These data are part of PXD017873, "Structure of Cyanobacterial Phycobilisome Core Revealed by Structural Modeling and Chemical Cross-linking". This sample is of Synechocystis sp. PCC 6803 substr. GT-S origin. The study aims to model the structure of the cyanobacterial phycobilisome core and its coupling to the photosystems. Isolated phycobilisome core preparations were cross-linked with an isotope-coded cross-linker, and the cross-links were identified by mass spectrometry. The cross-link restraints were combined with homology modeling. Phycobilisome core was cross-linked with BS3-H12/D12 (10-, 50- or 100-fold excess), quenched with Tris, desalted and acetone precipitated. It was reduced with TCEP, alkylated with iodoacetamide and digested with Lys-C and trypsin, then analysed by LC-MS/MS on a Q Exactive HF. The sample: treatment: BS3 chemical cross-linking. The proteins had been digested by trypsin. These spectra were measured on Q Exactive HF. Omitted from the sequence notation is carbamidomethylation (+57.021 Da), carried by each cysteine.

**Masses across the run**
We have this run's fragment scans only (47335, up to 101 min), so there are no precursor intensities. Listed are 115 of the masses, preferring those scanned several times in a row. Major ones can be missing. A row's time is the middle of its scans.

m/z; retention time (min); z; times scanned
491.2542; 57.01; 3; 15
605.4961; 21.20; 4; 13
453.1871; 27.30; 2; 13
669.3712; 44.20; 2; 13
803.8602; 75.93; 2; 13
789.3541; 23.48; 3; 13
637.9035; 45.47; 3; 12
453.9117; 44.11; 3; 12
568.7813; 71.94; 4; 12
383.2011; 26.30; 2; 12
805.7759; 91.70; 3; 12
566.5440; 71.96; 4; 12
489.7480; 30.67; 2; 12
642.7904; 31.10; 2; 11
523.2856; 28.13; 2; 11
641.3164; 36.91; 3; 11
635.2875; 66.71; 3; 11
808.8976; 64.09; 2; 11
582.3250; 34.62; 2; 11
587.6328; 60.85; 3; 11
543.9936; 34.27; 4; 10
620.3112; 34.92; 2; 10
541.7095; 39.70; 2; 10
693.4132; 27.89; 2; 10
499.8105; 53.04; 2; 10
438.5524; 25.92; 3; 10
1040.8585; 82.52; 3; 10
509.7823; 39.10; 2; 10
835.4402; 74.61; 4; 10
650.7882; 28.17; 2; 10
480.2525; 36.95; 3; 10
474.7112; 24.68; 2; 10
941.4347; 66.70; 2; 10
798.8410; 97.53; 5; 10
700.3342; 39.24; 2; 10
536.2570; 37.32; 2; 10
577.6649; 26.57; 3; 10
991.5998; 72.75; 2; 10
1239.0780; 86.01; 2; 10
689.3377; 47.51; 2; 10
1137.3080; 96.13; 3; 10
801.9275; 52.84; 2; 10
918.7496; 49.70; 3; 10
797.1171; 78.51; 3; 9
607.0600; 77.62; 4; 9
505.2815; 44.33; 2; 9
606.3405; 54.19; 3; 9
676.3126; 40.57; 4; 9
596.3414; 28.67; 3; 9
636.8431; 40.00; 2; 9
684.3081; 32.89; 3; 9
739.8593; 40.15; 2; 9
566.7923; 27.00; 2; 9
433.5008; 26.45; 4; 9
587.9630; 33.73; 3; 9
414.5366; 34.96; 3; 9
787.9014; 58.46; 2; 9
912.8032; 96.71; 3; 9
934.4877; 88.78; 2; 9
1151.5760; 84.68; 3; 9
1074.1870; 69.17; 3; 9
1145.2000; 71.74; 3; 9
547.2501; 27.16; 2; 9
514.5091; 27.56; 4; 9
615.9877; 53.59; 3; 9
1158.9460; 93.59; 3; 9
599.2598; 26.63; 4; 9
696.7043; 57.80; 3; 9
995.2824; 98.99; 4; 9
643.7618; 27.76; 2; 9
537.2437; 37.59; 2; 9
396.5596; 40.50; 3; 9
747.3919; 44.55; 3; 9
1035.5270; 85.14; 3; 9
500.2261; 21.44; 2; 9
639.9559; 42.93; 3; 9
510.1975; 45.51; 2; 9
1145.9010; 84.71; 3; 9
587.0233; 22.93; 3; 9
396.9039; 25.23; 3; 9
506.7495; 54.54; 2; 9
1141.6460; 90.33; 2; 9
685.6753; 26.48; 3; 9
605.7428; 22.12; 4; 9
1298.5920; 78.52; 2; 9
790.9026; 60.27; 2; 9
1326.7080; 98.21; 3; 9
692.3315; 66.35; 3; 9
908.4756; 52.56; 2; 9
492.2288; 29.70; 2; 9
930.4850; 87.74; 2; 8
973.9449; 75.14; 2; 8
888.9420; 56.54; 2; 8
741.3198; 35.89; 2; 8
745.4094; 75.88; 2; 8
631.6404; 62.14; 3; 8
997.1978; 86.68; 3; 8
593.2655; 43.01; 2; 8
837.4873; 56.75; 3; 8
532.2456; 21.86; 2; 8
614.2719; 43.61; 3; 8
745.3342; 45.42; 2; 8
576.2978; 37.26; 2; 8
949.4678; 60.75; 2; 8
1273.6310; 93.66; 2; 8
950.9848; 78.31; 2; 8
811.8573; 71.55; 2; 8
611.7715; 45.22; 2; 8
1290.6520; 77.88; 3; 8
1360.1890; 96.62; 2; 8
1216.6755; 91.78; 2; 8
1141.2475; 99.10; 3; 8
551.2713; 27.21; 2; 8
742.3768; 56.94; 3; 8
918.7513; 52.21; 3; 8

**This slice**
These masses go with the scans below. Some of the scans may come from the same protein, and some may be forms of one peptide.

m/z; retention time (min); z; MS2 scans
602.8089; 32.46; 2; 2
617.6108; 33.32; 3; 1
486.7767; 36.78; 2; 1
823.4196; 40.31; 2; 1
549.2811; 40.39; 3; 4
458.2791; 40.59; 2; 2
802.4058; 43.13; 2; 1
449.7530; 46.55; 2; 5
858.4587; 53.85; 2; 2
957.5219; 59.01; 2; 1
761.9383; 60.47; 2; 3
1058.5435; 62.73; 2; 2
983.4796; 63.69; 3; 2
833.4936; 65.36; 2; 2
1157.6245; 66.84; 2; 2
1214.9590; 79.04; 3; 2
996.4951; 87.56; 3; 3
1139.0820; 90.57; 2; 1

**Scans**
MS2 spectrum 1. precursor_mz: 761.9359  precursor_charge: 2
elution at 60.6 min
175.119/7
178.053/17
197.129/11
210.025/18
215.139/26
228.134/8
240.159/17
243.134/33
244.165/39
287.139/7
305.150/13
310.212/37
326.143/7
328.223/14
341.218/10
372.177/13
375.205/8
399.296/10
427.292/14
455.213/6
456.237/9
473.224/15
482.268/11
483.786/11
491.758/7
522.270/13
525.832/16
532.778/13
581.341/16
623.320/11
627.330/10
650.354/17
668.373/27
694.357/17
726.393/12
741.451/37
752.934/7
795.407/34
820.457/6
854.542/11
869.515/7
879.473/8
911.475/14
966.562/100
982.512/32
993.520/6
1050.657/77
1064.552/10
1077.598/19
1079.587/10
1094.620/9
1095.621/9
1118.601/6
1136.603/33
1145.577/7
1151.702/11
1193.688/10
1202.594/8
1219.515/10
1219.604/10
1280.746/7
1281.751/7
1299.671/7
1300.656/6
Labelled peaks:
1050.66 y10+
310.21 internal-PVL
741.45 y7+
243.13 b2+
215.14 a2+
525.83 y10++
473.22 b4+
427.29 y4-NH3+
372.18 b3+
854.54 y8+
1151.70 y11+
752.93 precursor-H2O++
1281.75 y12+ 13C
1280.75 y12+
455.21 b4-H2O+
Proposed peptide: LEETPVLPAEIAIK (80%); alternatively none of these (20%)
Protein: Sll1307 protein (sll1307, P73596), if the peptide is right

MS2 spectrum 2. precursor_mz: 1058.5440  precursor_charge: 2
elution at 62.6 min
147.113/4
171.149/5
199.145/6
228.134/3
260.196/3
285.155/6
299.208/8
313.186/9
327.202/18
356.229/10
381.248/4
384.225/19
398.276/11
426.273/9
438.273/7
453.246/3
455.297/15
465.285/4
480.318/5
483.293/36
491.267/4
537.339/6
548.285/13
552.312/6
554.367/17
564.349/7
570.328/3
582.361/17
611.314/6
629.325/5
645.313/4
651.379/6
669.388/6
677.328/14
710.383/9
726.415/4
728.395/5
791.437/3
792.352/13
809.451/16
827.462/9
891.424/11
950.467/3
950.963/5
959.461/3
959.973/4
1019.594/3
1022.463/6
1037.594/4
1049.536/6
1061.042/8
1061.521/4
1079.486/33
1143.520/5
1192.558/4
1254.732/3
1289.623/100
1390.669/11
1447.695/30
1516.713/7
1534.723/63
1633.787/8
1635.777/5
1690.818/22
Labelled peaks:
1289.62 y12+
1534.72 y15+
483.29 b6+
1079.49 y10+
1447.70 y14+
1690.82 y17+
327.20 internal-VGGL
554.37 a7+
582.36 b7+
809.45 b10-H2O+
455.30 a6+
677.33 y6+
792.35 y7+
548.29 y5+
1390.67 y13+
891.42 y8+
398.28 a5+
827.46 b10+
313.19 b4+
426.27 b5+
1633.79 y16+
1516.71 y15-H2O+
564.35 b7-H2O+
199.15 b2+
1022.46 y9+
1049.54 precursor-H2O++
651.38 b8-H2O+
669.39 b8+
285.16 internal-GGLG
171.15 a2+
950.96 y20-NH3++
147.11 y1+
465.29 b6-H2O+
1192.56 y11+
645.31 y12++
491.27 y4+
726.42 b9+
1037.59 b12+
260.20 y2+
1019.59 b12-H2O+
228.13 internal-GGL
950.47 y20-H2O++
Proposed peptide: VVGGLGVSGTPIGMVDEGCAIK (99%)
Protein: Sll1307 protein (sll1307, P73596)

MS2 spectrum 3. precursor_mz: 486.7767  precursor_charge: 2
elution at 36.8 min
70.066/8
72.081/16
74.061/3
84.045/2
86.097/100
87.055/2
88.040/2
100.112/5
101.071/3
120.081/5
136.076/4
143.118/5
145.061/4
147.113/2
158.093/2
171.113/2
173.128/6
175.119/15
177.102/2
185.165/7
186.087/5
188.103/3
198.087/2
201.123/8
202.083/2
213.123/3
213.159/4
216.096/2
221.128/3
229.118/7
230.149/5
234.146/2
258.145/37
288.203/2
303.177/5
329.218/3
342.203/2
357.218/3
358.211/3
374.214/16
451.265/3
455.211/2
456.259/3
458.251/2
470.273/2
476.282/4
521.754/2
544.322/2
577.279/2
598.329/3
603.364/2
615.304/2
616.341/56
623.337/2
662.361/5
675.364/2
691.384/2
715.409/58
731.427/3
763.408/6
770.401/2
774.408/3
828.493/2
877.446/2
Labelled peaks:
86.10 imm L/I
715.41 y6+
616.34 y5+
258.15 b3+
374.21 y3+
72.08 imm V
175.12 y1+
201.12 internal-VE-CO
229.12 internal-VE
185.17 internal-IV-CO
143.12 internal-GI-CO
230.15 a3+
303.18 y2+
145.06 b2+
213.16 internal-IV
598.33 y5-H2O+
358.21 y6++
101.07 imm Q
470.27 y4-NH3+
171.11 internal-GI
828.49 y7+
84.05 imm E-H2O
342.20 internal-IVE
158.09 y1-NH3+
Proposed peptide: SGIVELAQR (99%)
Protein: Bifunctional purine biosynthesis protein PurH (purH, P74741)

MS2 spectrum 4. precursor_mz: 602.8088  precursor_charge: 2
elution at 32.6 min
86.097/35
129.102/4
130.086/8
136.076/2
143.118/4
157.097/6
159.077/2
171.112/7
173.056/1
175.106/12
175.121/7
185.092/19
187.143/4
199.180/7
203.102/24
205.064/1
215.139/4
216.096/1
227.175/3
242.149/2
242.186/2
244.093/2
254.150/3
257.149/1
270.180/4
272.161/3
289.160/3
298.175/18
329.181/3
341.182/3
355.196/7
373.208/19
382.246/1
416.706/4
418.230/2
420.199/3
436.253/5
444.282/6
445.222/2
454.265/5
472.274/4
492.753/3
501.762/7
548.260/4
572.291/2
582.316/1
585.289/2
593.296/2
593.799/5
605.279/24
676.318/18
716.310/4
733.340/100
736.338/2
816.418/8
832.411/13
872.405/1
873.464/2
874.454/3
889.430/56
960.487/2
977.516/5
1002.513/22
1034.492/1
Labelled peaks:
733.34 y7+
889.43 y9+
86.10 imm L/I
203.10 b2+
605.28 y5+
1002.51 y10+
185.09 b2-H2O+
373.21 b4+
298.18 b3-H2O+
676.32 y6+
832.41 y8+
175.11 a2+
355.20 b4-H2O+
501.76 y10++
171.11 internal-LG
175.12 y1+
157.10 internal-GV
444.28 a5+
593.80 precursor-H2O++
454.27 b5-H2O+
416.71 y8++
129.10 internal-GV-CO
472.27 b5+
548.26 y4+
143.12 internal-LG-CO
716.31 y7-NH3+
187.14 internal-TL-CO
215.14 internal-TL
270.18 internal-LGV
420.20 y3+
272.16 internal-TLG
254.15 internal-TLG-H2O
289.16 y2+
445.22 y9++
872.41 y9-NH3+
582.32 b7-H2O+
Proposed peptide: TTLGVGAGQMNR (99%)
Protein: Bifunctional purine biosynthesis protein PurH (purH, P74741)

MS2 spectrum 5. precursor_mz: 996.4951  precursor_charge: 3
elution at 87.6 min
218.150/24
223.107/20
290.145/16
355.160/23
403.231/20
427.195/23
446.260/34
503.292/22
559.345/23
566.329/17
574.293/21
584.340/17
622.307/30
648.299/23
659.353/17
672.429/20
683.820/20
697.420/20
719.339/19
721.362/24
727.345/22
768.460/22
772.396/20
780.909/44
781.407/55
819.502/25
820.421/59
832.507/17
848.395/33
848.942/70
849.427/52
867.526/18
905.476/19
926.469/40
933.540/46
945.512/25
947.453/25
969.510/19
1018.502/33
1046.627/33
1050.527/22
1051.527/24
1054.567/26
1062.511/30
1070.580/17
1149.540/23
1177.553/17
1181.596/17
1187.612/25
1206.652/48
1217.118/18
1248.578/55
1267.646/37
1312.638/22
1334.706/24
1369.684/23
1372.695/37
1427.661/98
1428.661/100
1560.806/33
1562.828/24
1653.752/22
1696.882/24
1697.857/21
Labelled peaks:
1428.66 b13+ 13C
1427.66 b13+
781.41 y13++ 13C
1206.65 y10+
933.54 y8+
780.91 y13++
926.47 b8+
446.26 y4+
1046.63 y9+
1560.81 y13+
819.50 y7+
218.15 y2+
1334.71 y11+
559.35 y5+
355.16 internal-PEQ
1312.64 b12+
1653.75 b15+
772.40 y13-NH3++
223.11 a2+
672.43 y6+
1181.60 b11+
659.35 y11-NH3++
Proposed peptide: YSGFTTLRPSAMDPEQCLNFLLDIAK (99%)
Protein: Activator of photopigment and puc expression (slr1694, P74295)

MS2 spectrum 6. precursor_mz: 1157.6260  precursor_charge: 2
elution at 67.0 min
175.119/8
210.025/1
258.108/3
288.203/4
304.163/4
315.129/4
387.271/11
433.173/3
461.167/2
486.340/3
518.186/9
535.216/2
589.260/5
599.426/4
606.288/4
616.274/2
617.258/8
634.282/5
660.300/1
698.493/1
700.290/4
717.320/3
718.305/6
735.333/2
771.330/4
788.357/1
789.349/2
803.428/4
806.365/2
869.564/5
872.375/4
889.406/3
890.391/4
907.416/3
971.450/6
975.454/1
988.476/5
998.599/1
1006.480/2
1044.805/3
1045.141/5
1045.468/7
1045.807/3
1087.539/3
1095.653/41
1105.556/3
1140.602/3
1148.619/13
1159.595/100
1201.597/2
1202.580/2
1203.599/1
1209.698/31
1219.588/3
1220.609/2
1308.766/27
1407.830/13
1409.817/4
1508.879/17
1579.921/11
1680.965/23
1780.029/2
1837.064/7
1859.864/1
Labelled peaks:
1095.65 y10+
1209.70 y11+
1308.77 y12+
1680.97 y16+
1508.88 y14+
1407.83 y13+
1148.62 precursor-H2O++
387.27 y3+
1579.92 y15+
518.19 b5-NH3+
617.26 b6-NH3+
175.12 y1+
1837.06 y18+
718.31 b7-NH3+
988.48 b10-H2O+
634.28 b6+
869.56 y8+
288.20 y2+
890.39 b9-NH3+
599.43 y5+
315.13 b3+
606.29 a6+
258.11 b2+
889.41 b9-H2O+
717.32 b7-H2O+
1105.56 b11+
1087.54 b11-H2O+
486.34 y4+
907.42 b9+
1219.59 b12+
461.17 b4-NH3+
1006.48 b10+
735.33 b7+
806.37 b8+
535.22 b5+
1780.03 y17+
1202.58 b12-NH3+
789.35 b8-NH3+
616.27 b6-H2O+
1201.60 b12-H2O+
998.60 y9+
788.36 b8-H2O+
698.49 y6+
Proposed peptide: QEGYGVTATVVNPEGNVLVVIR (99%)
Protein: Sll1307 protein (sll1307, P73596)

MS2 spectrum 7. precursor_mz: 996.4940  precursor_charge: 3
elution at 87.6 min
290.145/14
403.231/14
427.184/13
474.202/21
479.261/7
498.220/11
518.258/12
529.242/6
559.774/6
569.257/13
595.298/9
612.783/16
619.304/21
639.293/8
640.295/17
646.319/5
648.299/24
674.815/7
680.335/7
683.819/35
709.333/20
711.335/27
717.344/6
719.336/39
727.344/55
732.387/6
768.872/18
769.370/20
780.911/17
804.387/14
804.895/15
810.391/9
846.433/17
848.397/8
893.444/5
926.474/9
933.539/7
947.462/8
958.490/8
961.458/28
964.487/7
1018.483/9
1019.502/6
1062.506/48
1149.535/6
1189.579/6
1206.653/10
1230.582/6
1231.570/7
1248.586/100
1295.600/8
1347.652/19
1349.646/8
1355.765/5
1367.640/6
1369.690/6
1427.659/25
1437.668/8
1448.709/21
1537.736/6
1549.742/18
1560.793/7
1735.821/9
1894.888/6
Same precursor as scan 5 and at about the same time. Recurring here: scan 5's b8+, b13+, y8+, y10+, y13+ and y13++.
Labelled peaks:
1427.66 b13+
648.30 b12-NH3++
780.91 y13++
1206.65 y10+
926.47 b8+
1295.60 b12-NH3+
933.54 y8+
1560.79 y13+
732.39 y12++
1149.54 b20-H2O++
Proposed peptide: YSGFTTLRPSAMDPEQCLNFLLDIAK (60%); alternatively none of these (40%)
Protein: Activator of photopigment and puc expression (slr1694, P74295), if the peptide is right

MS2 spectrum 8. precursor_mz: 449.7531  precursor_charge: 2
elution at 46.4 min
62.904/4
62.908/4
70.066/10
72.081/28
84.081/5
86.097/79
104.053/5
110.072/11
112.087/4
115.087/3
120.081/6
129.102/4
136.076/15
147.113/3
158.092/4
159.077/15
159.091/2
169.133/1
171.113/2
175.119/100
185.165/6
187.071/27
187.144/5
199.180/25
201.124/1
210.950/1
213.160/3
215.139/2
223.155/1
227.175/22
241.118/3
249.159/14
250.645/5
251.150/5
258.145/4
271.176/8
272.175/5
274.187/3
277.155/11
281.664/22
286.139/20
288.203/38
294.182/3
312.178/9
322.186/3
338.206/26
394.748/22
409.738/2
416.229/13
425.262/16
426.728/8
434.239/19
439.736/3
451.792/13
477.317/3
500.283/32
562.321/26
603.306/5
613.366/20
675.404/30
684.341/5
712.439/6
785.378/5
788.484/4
Labelled peaks:
175.12 y1+
86.10 imm L/I
288.20 y2+
500.28 y4+
72.08 imm V
187.07 b2+
613.37 y5+
286.14 b3+
159.08 a2+
70.07 imm P
271.18 y2-NH3+
712.44 y6+
185.17 internal-VL-CO
250.65 y4++
158.09 y1-NH3+
258.15 a3+
112.09 imm R-NH3
213.16 internal-VL
171.11 internal-AV
Proposed peptide: DAVLPDLR (99%)
Protein: Sll1307 protein (sll1307, P73596)

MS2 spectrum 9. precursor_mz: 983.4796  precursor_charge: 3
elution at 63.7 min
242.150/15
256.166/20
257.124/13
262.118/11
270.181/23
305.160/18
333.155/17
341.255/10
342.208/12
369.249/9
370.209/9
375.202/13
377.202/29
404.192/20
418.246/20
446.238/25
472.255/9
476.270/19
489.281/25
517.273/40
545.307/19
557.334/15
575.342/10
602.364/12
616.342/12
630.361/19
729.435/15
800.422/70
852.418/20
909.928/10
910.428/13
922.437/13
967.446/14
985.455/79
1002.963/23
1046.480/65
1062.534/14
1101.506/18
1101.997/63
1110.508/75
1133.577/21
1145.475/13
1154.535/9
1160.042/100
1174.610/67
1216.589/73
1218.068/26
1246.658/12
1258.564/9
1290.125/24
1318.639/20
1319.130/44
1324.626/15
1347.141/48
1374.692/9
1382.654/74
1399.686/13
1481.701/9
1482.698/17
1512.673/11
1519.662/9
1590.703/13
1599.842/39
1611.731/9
Labelled peaks:
1160.04 y20++
1110.51 y19++
1382.65 y25++
1216.59 y21++
1174.61 y10+
1046.48 y18++
1102.00 y19-NH3++
1347.14 y24++
1319.13 y23++ 13C
517.27 b6+
377.20 y3+
489.28 a6+
1290.13 y22++
1002.96 y17++
852.42 y14++
1318.64 y23++
256.17 b3+
630.36 b7+
476.27 y4+
1101.51 y19-H2O++
333.16 internal-AGGF
557.33 y5-H2O+
729.44 b8+
242.15 internal-IAG
967.45 y16++
375.20 internal-GGFL
910.43 y15++ 13C
602.36 a7+
262.12 internal-GGF
909.93 y15++
575.34 y5+
370.21 b5+
Proposed peptide: AIAGGFLVQSADDEREDPSTWQVVTEK (99%)
Protein: Bifunctional purine biosynthesis protein PurH (purH, P74741)

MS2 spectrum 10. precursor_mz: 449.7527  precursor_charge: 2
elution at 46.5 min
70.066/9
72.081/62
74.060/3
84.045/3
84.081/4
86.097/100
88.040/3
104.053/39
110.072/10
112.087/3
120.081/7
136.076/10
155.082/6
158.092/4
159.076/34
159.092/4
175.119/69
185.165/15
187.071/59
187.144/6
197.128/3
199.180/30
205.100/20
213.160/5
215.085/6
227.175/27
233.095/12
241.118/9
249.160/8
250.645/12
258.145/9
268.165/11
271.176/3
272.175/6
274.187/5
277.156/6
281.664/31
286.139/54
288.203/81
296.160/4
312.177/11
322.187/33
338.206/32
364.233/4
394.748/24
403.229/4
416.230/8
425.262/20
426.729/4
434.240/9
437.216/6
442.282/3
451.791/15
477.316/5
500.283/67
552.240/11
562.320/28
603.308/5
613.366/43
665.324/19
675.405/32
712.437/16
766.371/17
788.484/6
The same precursor as scan 8 and at about the same time. Recurring here: scan 8's b2+, b3+, y1+, y2+, y4+, y4++, y5+ and y6+.
Labelled peaks:
86.10 imm L/I
288.20 y2+
175.12 y1+
500.28 y4+
72.08 imm V
187.07 b2+
286.14 b3+
613.37 y5+
159.08 a2+
712.44 y6+
185.17 internal-VL-CO
250.65 y4++
258.15 a3+
70.07 imm P
213.16 internal-VL
158.09 y1-NH3+
403.23 y3+
271.18 y2-NH3+
88.04 a1+
112.09 imm R-NH3
Proposed peptide: DAVLPDLR (99%)
Protein: Sll1307 protein (sll1307, P73596)

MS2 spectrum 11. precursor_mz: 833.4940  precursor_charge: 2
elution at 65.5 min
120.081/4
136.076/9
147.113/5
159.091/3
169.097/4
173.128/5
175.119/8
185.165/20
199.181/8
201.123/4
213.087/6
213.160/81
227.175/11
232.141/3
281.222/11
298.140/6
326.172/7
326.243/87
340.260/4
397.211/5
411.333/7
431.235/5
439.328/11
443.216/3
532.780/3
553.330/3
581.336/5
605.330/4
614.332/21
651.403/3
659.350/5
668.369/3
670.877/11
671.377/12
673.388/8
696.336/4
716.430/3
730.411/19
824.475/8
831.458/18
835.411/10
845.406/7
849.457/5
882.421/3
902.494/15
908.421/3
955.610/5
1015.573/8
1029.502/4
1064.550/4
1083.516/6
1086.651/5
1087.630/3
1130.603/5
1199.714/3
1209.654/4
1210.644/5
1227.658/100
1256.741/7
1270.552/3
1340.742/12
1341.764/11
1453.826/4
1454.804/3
Labelled peaks:
1227.66 y12+
326.24 b3+
213.16 b2+
614.33 y12++
185.17 a2+
730.41 y7+
831.46 y8+
902.49 y9+
671.38 y13++ 13C
1340.74 y13+
670.88 y13++
439.33 b4+
227.18 internal-LI
673.39 y6+
1015.57 y10+
199.18 internal-LI-CO
411.33 a4+
326.17 internal-LPD
213.09 internal-PD
1130.60 y11+
147.11 y1+
1209.65 y12-H2O+
1453.83 y14+
605.33 y12-H2O++
340.26 internal-LIL
651.40 b6+
Proposed peptide: VLILPDLATGPSQTIK (99%)
Protein: Bifunctional purine biosynthesis protein PurH (purH, P74741)

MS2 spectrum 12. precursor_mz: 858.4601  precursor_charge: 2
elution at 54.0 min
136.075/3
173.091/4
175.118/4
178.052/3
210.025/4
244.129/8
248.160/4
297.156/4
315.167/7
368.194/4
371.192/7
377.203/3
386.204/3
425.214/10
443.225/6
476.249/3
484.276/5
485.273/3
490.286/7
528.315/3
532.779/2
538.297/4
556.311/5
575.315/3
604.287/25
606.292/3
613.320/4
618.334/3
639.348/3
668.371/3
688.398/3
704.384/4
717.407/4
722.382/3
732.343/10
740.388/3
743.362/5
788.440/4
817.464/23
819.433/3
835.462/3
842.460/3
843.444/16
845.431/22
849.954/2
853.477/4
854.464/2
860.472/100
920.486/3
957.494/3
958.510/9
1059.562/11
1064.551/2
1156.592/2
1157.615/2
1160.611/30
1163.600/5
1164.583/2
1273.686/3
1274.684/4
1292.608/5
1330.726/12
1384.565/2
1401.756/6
Labelled peaks:
1160.61 y11+
604.29 y6+
845.43 y8+
1330.73 y13+
1059.56 y10+
732.34 y7+
425.21 b6-H2O+
958.51 y9+
244.13 b3+
315.17 b4+
1401.76 y14+
443.23 b6+
556.31 b7+
368.19 b5-H2O+
1274.68 y12+ 13C
297.16 b4-H2O+
538.30 b7-H2O+
853.48 b10-H2O+
175.12 y1+
173.09 b2+
528.32 a7+
1273.69 y12+
386.20 b5+
740.39 b9-H2O+
639.35 b8-H2O+
849.95 precursor-NH3++
Proposed peptide: TAAAAGITTIIQPGGSMR (99%)
Protein: Bifunctional purine biosynthesis protein PurH (purH, P74741)

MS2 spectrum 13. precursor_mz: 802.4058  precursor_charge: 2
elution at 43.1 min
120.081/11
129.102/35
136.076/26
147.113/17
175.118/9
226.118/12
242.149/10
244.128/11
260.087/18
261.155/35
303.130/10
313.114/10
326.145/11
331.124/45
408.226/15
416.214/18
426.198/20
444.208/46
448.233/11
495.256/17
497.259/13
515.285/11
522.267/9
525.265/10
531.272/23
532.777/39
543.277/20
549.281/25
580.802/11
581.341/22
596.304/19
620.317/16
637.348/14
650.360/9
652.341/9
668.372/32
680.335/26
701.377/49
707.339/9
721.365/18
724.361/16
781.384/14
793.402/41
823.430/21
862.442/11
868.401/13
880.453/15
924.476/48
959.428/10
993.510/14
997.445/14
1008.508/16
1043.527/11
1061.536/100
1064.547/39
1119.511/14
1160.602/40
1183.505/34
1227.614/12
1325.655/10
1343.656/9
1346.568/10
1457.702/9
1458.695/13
Labelled peaks:
1061.54 y9+
701.38 y13++
924.48 y8+
444.21 b5+
331.12 b4+
793.40 precursor-H2O++
1160.60 y10+
129.10 y1-H2O+
261.16 y2+
680.34 b7+
531.27 y9++
823.43 y7+
543.28 b6+
426.20 b5-H2O+
596.30 y5+
416.21 a5+
260.09 b3+
495.26 y4+
147.11 y1+
724.36 y6+
1008.51 b10+
880.45 b9+
408.23 y3+
781.38 b8+
637.35 y11++
1458.70 b14+ 13C
120.08 imm F
515.29 a6+
1043.53 y9-H2O+
580.80 y10++
244.13 y2-NH3+
862.44 b9-H2O+
303.13 a4+
313.11 b4-H2O+
525.27 b6-H2O+
242.15 internal-GAL
1325.66 b13-H2O+
522.27 y9-H2O++
707.34 y6-NH3+
1343.66 b13+
652.34 a7+
1457.70 b14+
Proposed peptide: SDGALVHTVQTSFNK (99%)
Protein: Sll1307 protein (sll1307, P73596)

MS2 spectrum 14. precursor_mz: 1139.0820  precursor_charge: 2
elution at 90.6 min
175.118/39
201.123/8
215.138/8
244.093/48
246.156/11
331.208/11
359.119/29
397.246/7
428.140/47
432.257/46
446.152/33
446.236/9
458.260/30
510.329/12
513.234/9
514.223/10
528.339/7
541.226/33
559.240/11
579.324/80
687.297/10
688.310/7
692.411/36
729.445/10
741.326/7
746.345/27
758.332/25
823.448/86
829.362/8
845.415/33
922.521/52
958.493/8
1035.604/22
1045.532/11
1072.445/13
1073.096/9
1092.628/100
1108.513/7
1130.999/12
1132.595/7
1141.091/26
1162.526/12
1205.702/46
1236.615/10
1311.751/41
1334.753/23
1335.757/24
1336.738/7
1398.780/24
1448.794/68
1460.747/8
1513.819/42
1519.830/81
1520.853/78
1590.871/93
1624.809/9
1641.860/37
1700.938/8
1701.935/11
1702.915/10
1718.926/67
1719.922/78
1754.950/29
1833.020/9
Labelled peaks:
1092.63 y10+
1590.87 y15+
823.45 y7+
1519.83 y14+
579.32 y5+
1719.92 y16+ 13C
1448.79 y13+
1718.93 y16+
922.52 y8+
244.09 b2+
428.14 b4-H2O+
1205.70 y11+
432.26 y4+
175.12 y1+
692.41 y6+
541.23 b5-H2O+
446.15 b4+
359.12 b3+
758.33 b7+
1335.76 y12+ 13C
1334.75 y12+
1035.60 y9+
1072.45 b10+
559.24 b5+
331.21 y3+
1701.94 y16-H2O+ 13C
687.30 b6+
201.12 internal-SI
829.36 b8+
1700.94 y16-H2O+
Proposed peptide: DQDSIQAANELGLVMIFTGVR (99%)
Protein: Bifunctional purine biosynthesis protein PurH (purH, P74741)

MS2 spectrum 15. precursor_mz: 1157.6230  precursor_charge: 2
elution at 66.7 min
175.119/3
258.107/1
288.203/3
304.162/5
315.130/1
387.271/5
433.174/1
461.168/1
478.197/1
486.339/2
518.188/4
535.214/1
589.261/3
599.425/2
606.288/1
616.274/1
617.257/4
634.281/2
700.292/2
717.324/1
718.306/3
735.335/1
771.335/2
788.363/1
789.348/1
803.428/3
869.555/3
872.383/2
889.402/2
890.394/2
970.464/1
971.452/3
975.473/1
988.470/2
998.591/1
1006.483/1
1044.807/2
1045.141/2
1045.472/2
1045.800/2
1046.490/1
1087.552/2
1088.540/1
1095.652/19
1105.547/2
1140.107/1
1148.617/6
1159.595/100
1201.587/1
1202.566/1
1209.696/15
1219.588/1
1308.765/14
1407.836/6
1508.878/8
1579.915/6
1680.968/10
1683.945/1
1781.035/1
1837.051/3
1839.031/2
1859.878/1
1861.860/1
Same precursor as scan 6 and at about the same time. The peaks in common include scan 6's y10+, y11+, y12+, y13+, y14+, y15+, y16+ and y18+.
Labelled peaks:
1095.65 y10+
1209.70 y11+
1308.77 y12+
1680.97 y16+
1508.88 y14+
1148.62 precursor-H2O++
1579.92 y15+
1407.84 y13+
387.27 y3+
617.26 b6-NH3+
518.19 b5-NH3+
175.12 y1+
1837.05 y18+
288.20 y2+
869.56 y8+
718.31 b7-NH3+
599.43 y5+
988.47 b10-H2O+
634.28 b6+
486.34 y4+
890.39 b9-NH3+
1105.55 b11+
889.40 b9-H2O+
1219.59 b12+
789.35 b8-NH3+
616.27 b6-H2O+
735.34 b7+
315.13 b3+
461.17 b4-NH3+
606.29 a6+
535.21 b5+
478.20 b4+
258.11 b2+
717.32 b7-H2O+
1006.48 b10+
788.36 b8-H2O+
1201.59 b12-H2O+
1202.57 b12-NH3+
998.59 y9+
Proposed peptide: QEGYGVTATVVNPEGNVLVVIR (99%)
Protein: Sll1307 protein (sll1307, P73596)

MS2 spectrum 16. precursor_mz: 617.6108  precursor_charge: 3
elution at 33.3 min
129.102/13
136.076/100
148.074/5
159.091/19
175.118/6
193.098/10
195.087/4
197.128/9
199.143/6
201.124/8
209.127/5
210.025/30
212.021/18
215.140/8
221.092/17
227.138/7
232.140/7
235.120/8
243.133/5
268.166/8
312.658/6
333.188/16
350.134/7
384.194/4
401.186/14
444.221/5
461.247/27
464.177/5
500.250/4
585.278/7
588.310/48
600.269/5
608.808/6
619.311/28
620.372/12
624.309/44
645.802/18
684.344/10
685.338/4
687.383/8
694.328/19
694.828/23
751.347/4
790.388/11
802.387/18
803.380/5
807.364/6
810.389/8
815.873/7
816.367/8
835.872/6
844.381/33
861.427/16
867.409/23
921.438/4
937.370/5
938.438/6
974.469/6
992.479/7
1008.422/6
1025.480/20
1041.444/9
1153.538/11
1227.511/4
Labelled peaks:
136.08 imm Y
624.31 y5+
844.38 y15++
461.25 y4+
694.83 y12++ 13C
867.41 y7+
1025.48 y9+
159.09 imm W
694.33 y12++
645.80 y11++
221.09 b2+
333.19 y3+
1153.54 y10+
193.10 a2+
1041.44 b10+
810.39 y6+
235.12 internal-PH
350.13 b3+
232.14 y2+
815.87 y14++
175.12 y1+
312.66 y5++
938.44 y8+
835.87 y15-NH3++
807.36 y14-NH3++
444.22 y4-NH3+
464.18 b4+
1227.51 b11+
751.35 y13++
Proposed peptide: YGENPHQSAGWYQTGR (99%)
Protein: Bifunctional purine biosynthesis protein PurH (purH, P74741)

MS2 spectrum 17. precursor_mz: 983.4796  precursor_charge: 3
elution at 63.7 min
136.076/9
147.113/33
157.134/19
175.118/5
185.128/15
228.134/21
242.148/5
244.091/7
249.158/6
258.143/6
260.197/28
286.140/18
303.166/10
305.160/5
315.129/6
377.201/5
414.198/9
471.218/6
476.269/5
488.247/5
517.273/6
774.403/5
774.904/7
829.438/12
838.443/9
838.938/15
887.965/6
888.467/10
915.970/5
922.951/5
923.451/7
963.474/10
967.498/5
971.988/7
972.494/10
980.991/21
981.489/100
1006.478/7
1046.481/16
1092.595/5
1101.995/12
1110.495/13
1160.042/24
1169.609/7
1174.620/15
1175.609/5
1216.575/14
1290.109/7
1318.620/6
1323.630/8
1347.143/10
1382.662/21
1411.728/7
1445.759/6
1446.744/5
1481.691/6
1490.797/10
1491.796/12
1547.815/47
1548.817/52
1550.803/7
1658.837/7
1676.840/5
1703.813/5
The same precursor as scan 9 and at about the same time. The peaks in common include scan 9's y18++, y19++, y20++, y21++, y22++, y23++, y24++ and y25++.
Labelled peaks:
147.11 y1+
1160.04 y20++
1382.66 y25++
157.13 a2+
286.14 internal-PST
1046.48 y18++
1174.62 y10+
185.13 b2+
1216.58 y21++
1110.50 y19++
1102.00 y19-NH3++
1347.14 y24++
1290.11 y22++
517.27 b6+
258.14 y2-H2O+
1318.62 y23++
377.20 y3+
1703.81 y14+
476.27 y4+
242.15 internal-IAG
Proposed peptide: AIAGGFLVQSADDEREDPSTWQVVTEK (99%)
Protein: Bifunctional purine biosynthesis protein PurH (purH, P74741)

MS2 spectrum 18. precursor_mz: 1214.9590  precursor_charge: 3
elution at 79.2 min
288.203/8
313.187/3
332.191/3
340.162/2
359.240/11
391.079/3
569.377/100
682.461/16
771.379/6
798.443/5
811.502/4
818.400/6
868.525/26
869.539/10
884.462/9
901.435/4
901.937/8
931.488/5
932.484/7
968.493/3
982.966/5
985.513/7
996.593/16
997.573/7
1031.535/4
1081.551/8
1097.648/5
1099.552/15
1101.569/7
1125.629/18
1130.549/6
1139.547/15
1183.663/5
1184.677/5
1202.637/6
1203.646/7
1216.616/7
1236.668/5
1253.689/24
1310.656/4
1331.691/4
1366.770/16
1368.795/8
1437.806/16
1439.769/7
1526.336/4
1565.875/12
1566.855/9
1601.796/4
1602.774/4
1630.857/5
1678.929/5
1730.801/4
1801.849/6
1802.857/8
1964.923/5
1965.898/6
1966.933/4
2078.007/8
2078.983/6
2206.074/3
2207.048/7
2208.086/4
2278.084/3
Labelled peaks:
569.38 y5+
868.53 y8+
1253.69 y11+
1125.63 y10+
1437.81 y13+
682.46 y6+
996.59 y9+
1366.77 y12+
1099.55 b10+
1565.88 y14+
359.24 y3+
884.46 b8+
901.94 b16++ 13C
2078.01 b18+
1081.55 b10-H2O+
1802.86 b16+ 13C
288.20 y2+
985.51 b9+
771.38 b7+
1130.55 b20-NH3++
1801.85 b16+
982.97 b17++
1678.93 y15+
1964.92 b17+
1236.67 y11-NH3+
901.44 b16++
1730.80 b15+
1601.80 b14+
811.50 y7+
1310.66 b12+
2206.07 b19+
313.19 internal-LQA
968.49 b9-NH3+
340.16 internal-HTT
Proposed peptide: NFAHTTVLTNPNQYEAYLQALQEQGEIPLALR (99%)
Protein: Bifunctional purine biosynthesis protein PurH (purH, P74741)

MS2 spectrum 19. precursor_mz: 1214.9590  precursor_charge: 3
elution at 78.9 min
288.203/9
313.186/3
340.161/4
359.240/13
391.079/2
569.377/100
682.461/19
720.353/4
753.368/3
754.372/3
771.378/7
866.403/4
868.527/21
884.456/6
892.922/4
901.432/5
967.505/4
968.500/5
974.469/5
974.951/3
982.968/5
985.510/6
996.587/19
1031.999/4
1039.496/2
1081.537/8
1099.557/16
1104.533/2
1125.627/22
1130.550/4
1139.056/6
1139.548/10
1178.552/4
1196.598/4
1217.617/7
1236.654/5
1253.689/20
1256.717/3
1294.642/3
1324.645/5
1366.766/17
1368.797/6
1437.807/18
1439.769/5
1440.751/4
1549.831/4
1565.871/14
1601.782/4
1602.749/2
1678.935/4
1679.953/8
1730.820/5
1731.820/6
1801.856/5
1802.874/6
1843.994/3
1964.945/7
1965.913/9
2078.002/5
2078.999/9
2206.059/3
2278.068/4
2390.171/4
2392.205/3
The same precursor as scan 18 and at about the same time. Shared peaks include scan 18's y8+, y9+, y10+, y11+, y12+, y13+, y14+ and y15+.
Labelled peaks:
569.38 y5+
1125.63 y10+
868.53 y8+
1253.69 y11+
996.59 y9+
682.46 y6+
1437.81 y13+
1366.77 y12+
1099.56 b10+
1565.87 y14+
359.24 y3+
1139.55 b20++ 13C
288.20 y2+
2079.00 b18+ 13C
1081.54 b10-H2O+
771.38 b7+
1964.95 b17+
884.46 b8+
1802.87 b16+ 13C
1731.82 b15+ 13C
1139.06 b20++
985.51 b9+
2078.00 b18+
1236.65 y11-NH3+
1801.86 b16+
901.43 b16++
1730.82 b15+
982.97 b17++
968.50 b9-NH3+
1678.94 y15+
892.92 b16-NH3++
340.16 internal-HTT
1196.60 b11+
2390.17 b21+
967.51 b9-H2O+
1601.78 b14+
1130.55 b20-NH3++
313.19 internal-LQA
753.37 b7-H2O+
2206.06 b19+
1039.50 b18++
Proposed peptide: NFAHTTVLTNPNQYEAYLQALQEQGEIPLALR (99%)
Protein: Bifunctional purine biosynthesis protein PurH (purH, P74741)

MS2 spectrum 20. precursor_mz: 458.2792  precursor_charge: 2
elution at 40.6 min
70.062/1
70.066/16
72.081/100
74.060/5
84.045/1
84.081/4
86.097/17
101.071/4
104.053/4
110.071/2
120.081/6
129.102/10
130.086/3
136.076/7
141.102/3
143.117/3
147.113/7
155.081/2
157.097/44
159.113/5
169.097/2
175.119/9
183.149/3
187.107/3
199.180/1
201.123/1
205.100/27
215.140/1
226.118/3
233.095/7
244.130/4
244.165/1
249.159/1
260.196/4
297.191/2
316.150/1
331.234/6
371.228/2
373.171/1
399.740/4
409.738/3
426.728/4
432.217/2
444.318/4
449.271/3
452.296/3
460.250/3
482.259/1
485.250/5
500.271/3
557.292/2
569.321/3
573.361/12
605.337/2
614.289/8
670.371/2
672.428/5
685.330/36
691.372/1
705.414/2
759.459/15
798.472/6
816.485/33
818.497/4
Labelled peaks:
72.08 imm V
157.10 b2+
816.49 y8+
86.10 imm L/I
759.46 y7+
573.36 y5+
129.10 a2+
147.11 y1+
798.47 y8-H2O+
331.23 y3+
672.43 y6+
159.11 internal-SV-CO
399.74 y8-H2O++
244.13 b3+
84.08 imm K-NH3
444.32 y4+
260.20 y2+
449.27 precursor-H2O++
226.12 b3-H2O+
187.11 internal-SV
130.09 y1-NH3+
371.23 y7-H2O++
169.10 internal-SV-H2O
84.05 imm E-H2O
373.17 internal-GSVE
316.15 internal-SVE
Proposed peptide: VGSVEIALK (99%)
Protein: Bifunctional purine biosynthesis protein PurH (purH, P74741)

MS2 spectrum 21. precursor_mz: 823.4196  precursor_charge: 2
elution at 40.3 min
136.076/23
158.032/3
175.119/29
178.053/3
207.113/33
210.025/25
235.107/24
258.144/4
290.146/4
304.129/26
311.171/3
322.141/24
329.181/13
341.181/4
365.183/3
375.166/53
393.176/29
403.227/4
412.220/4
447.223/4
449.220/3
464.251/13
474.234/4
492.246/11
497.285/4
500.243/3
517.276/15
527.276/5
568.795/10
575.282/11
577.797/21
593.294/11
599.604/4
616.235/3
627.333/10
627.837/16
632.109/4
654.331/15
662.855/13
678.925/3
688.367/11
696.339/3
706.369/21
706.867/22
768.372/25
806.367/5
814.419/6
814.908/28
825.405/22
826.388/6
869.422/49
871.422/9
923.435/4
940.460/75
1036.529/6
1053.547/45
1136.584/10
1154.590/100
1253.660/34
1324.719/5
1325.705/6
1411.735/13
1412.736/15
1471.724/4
Labelled peaks:
1154.59 y10+
940.46 y8+
375.17 b4-H2O+
869.42 y7+
1053.55 y9+
1253.66 y11+
207.11 a2+
175.12 y1+
393.18 b4+
814.91 precursor-NH3++
304.13 b3-H2O+
768.37 y6+
235.11 b2+
322.14 b3+
136.08 imm Y
706.37 b7+
577.80 y10++
517.28 y4+
654.33 y5+
1412.74 y13+ 13C
662.86 y12++
464.25 a5+
1411.74 y13+
492.25 b5+
593.29 b6+
688.37 b7-H2O+
575.28 b6-H2O+
1136.58 y10-H2O+
568.80 y10-H2O++
627.33 y11++
814.42 precursor-H2O++
1036.53 y9-NH3+
527.28 y9++
290.15 y2+
258.14 internal-SAV
923.44 y8-NH3+
1471.72 b14+
474.23 b5-H2O+
403.23 y3+
500.24 y4-NH3+
365.18 a4+
Proposed peptide: AYSAVTLATNHNLDR (99%)
Protein: Sll1307 protein (sll1307, P73596)

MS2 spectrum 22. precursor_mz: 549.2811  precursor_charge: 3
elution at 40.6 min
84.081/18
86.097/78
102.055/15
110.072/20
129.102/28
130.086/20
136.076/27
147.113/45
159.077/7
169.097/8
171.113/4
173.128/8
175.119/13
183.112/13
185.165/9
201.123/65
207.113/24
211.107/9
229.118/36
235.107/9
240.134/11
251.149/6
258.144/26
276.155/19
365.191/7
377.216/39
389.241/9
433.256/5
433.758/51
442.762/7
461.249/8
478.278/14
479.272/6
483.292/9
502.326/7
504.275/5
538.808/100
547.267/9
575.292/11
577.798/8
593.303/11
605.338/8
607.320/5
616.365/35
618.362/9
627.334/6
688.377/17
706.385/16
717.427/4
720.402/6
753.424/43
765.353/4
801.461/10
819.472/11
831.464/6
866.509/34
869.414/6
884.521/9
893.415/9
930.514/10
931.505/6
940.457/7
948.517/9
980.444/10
Same neutral mass as scan 21, at another charge and at about the same time. Recurring here: that scan's b2+, b7+, y1+, y7+, y8+, y10++ and y11++.
Labelled peaks:
86.10 imm L/I
136.08 imm Y
258.14 internal-SAV
207.11 a2+
110.07 imm H
706.39 b7+
175.12 y1+
240.13 internal-SAV-H2O
235.11 b2+
577.80 y10++
365.19 internal-HNL
940.46 y8+
869.41 y7+
627.33 y11++
Proposed peptide: AYSAVTLATNHNLDR (99%)
Protein: Sll1307 protein (sll1307, P73596)
Probable co-eluting peptide: EVLHNLLEK, charge 2, m/z 547.81; its peaks: y1+ 147.11, b2+ 229.12, y2+ 276.16, y3+ 389.24, y4+ 502.33, b5+ 593.30, y5+ 616.37, y6+ 753.42, b7+ 819.47, y7+ 866.51, b8+ 948.52

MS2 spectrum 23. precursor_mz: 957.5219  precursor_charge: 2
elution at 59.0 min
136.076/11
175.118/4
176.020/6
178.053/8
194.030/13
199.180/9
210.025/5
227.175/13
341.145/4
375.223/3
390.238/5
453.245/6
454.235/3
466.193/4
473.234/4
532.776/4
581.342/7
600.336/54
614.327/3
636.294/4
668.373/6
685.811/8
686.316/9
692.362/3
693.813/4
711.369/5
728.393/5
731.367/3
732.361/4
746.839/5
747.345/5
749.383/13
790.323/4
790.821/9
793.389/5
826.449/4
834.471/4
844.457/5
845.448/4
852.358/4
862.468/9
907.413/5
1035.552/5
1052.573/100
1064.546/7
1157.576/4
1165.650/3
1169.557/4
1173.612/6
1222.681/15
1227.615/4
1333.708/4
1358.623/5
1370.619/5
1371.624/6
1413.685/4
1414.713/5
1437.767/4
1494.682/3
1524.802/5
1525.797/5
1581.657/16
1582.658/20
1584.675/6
Labelled peaks:
1052.57 y9+
600.34 y5+
1222.68 y11+
749.38 b7+
227.18 b2+
136.08 imm Y
199.18 a2+
862.47 b8+
453.25 internal-PNLQ
390.24 b3+
1035.55 y9-NH3+
711.37 y6-NH3+
1525.80 y14+ 13C
844.46 b8-H2O+
728.39 y6+
1524.80 y14+
1437.77 y13+
732.36 b7-NH3+
1333.71 y12-NH3+
845.45 b8-NH3+
466.19 internal-YSSQ
341.15 internal-PQD
834.47 a8+
375.22 y3+
1165.65 y10+
731.37 b7-H2O+
692.36 b6+
Proposed peptide: LIYSSQGIPNLQPQDLK (99%)
Protein: Activator of photopigment and puc expression (slr1694, P74295)

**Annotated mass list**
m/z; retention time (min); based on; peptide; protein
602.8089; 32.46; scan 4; TTLGVGAGQMNR; purH
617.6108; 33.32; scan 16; YGENPHQSAGWYQTGR; purH
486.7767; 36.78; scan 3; SGIVELAQR; purH
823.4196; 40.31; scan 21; AYSAVTLATNHNLDR; Sll1307 protein (P73596)
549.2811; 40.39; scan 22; AYSAVTLATNHNLDR; Sll1307 protein (P73596)
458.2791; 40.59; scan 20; VGSVEIALK; purH
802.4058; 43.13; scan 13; SDGALVHTVQTSFNK; Sll1307 protein (P73596)
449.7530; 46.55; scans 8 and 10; DAVLPDLR; Sll1307 protein (P73596)
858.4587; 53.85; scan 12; TAAAAGITTIIQPGGSMR; purH
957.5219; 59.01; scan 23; LIYSSQGIPNLQPQDLK; Activator of photopigment and puc expression (P74295)
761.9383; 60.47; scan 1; LEETPVLPAEIAIK (uncertain); Sll1307 protein (P73596), if the peptide is right
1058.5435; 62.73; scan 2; VVGGLGVSGTPIGMVDEGCAIK; Sll1307 protein (P73596)
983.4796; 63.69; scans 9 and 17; AIAGGFLVQSADDEREDPSTWQVVTEK; purH
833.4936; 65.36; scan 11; VLILPDLATGPSQTIK; purH
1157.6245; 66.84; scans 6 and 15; QEGYGVTATVVNPEGNVLVVIR; Sll1307 protein (P73596)
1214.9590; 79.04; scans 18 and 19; NFAHTTVLTNPNQYEAYLQALQEQGEIPLALR; purH
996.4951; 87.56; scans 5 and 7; YSGFTTLRPSAMDPEQCLNFLLDIAK; Activator of photopigment and puc expression (P74295)
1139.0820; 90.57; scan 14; DQDSIQAANELGLVMIFTGVR; purH

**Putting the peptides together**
- Scans 2, 6, 8, 10, 13, 15, 21 and 22: 5 peptides of Sll1307 protein (sll1307, P73596). These scans cover residues 49-100, 144-165 and 168-175 of its 175 residues. Scan 1 may belong here too.
- Scans 3, 4, 9, 11, 12, 14, 16, 17, 18, 19 and 20: 9 peptides of Bifunctional purine biosynthesis protein PurH (purH, P74741). These scans cover residues 13-21, 138-169, 214-229, 350-392, 424-444 and 469-507 of its 511 residues.
- Scans 5 and 23: 2 peptides of Activator of photopigment and puc expression (slr1694, P74295). These scans cover residues 6-22 and 113-138 of its 150 residues. Scan 7 may belong here too.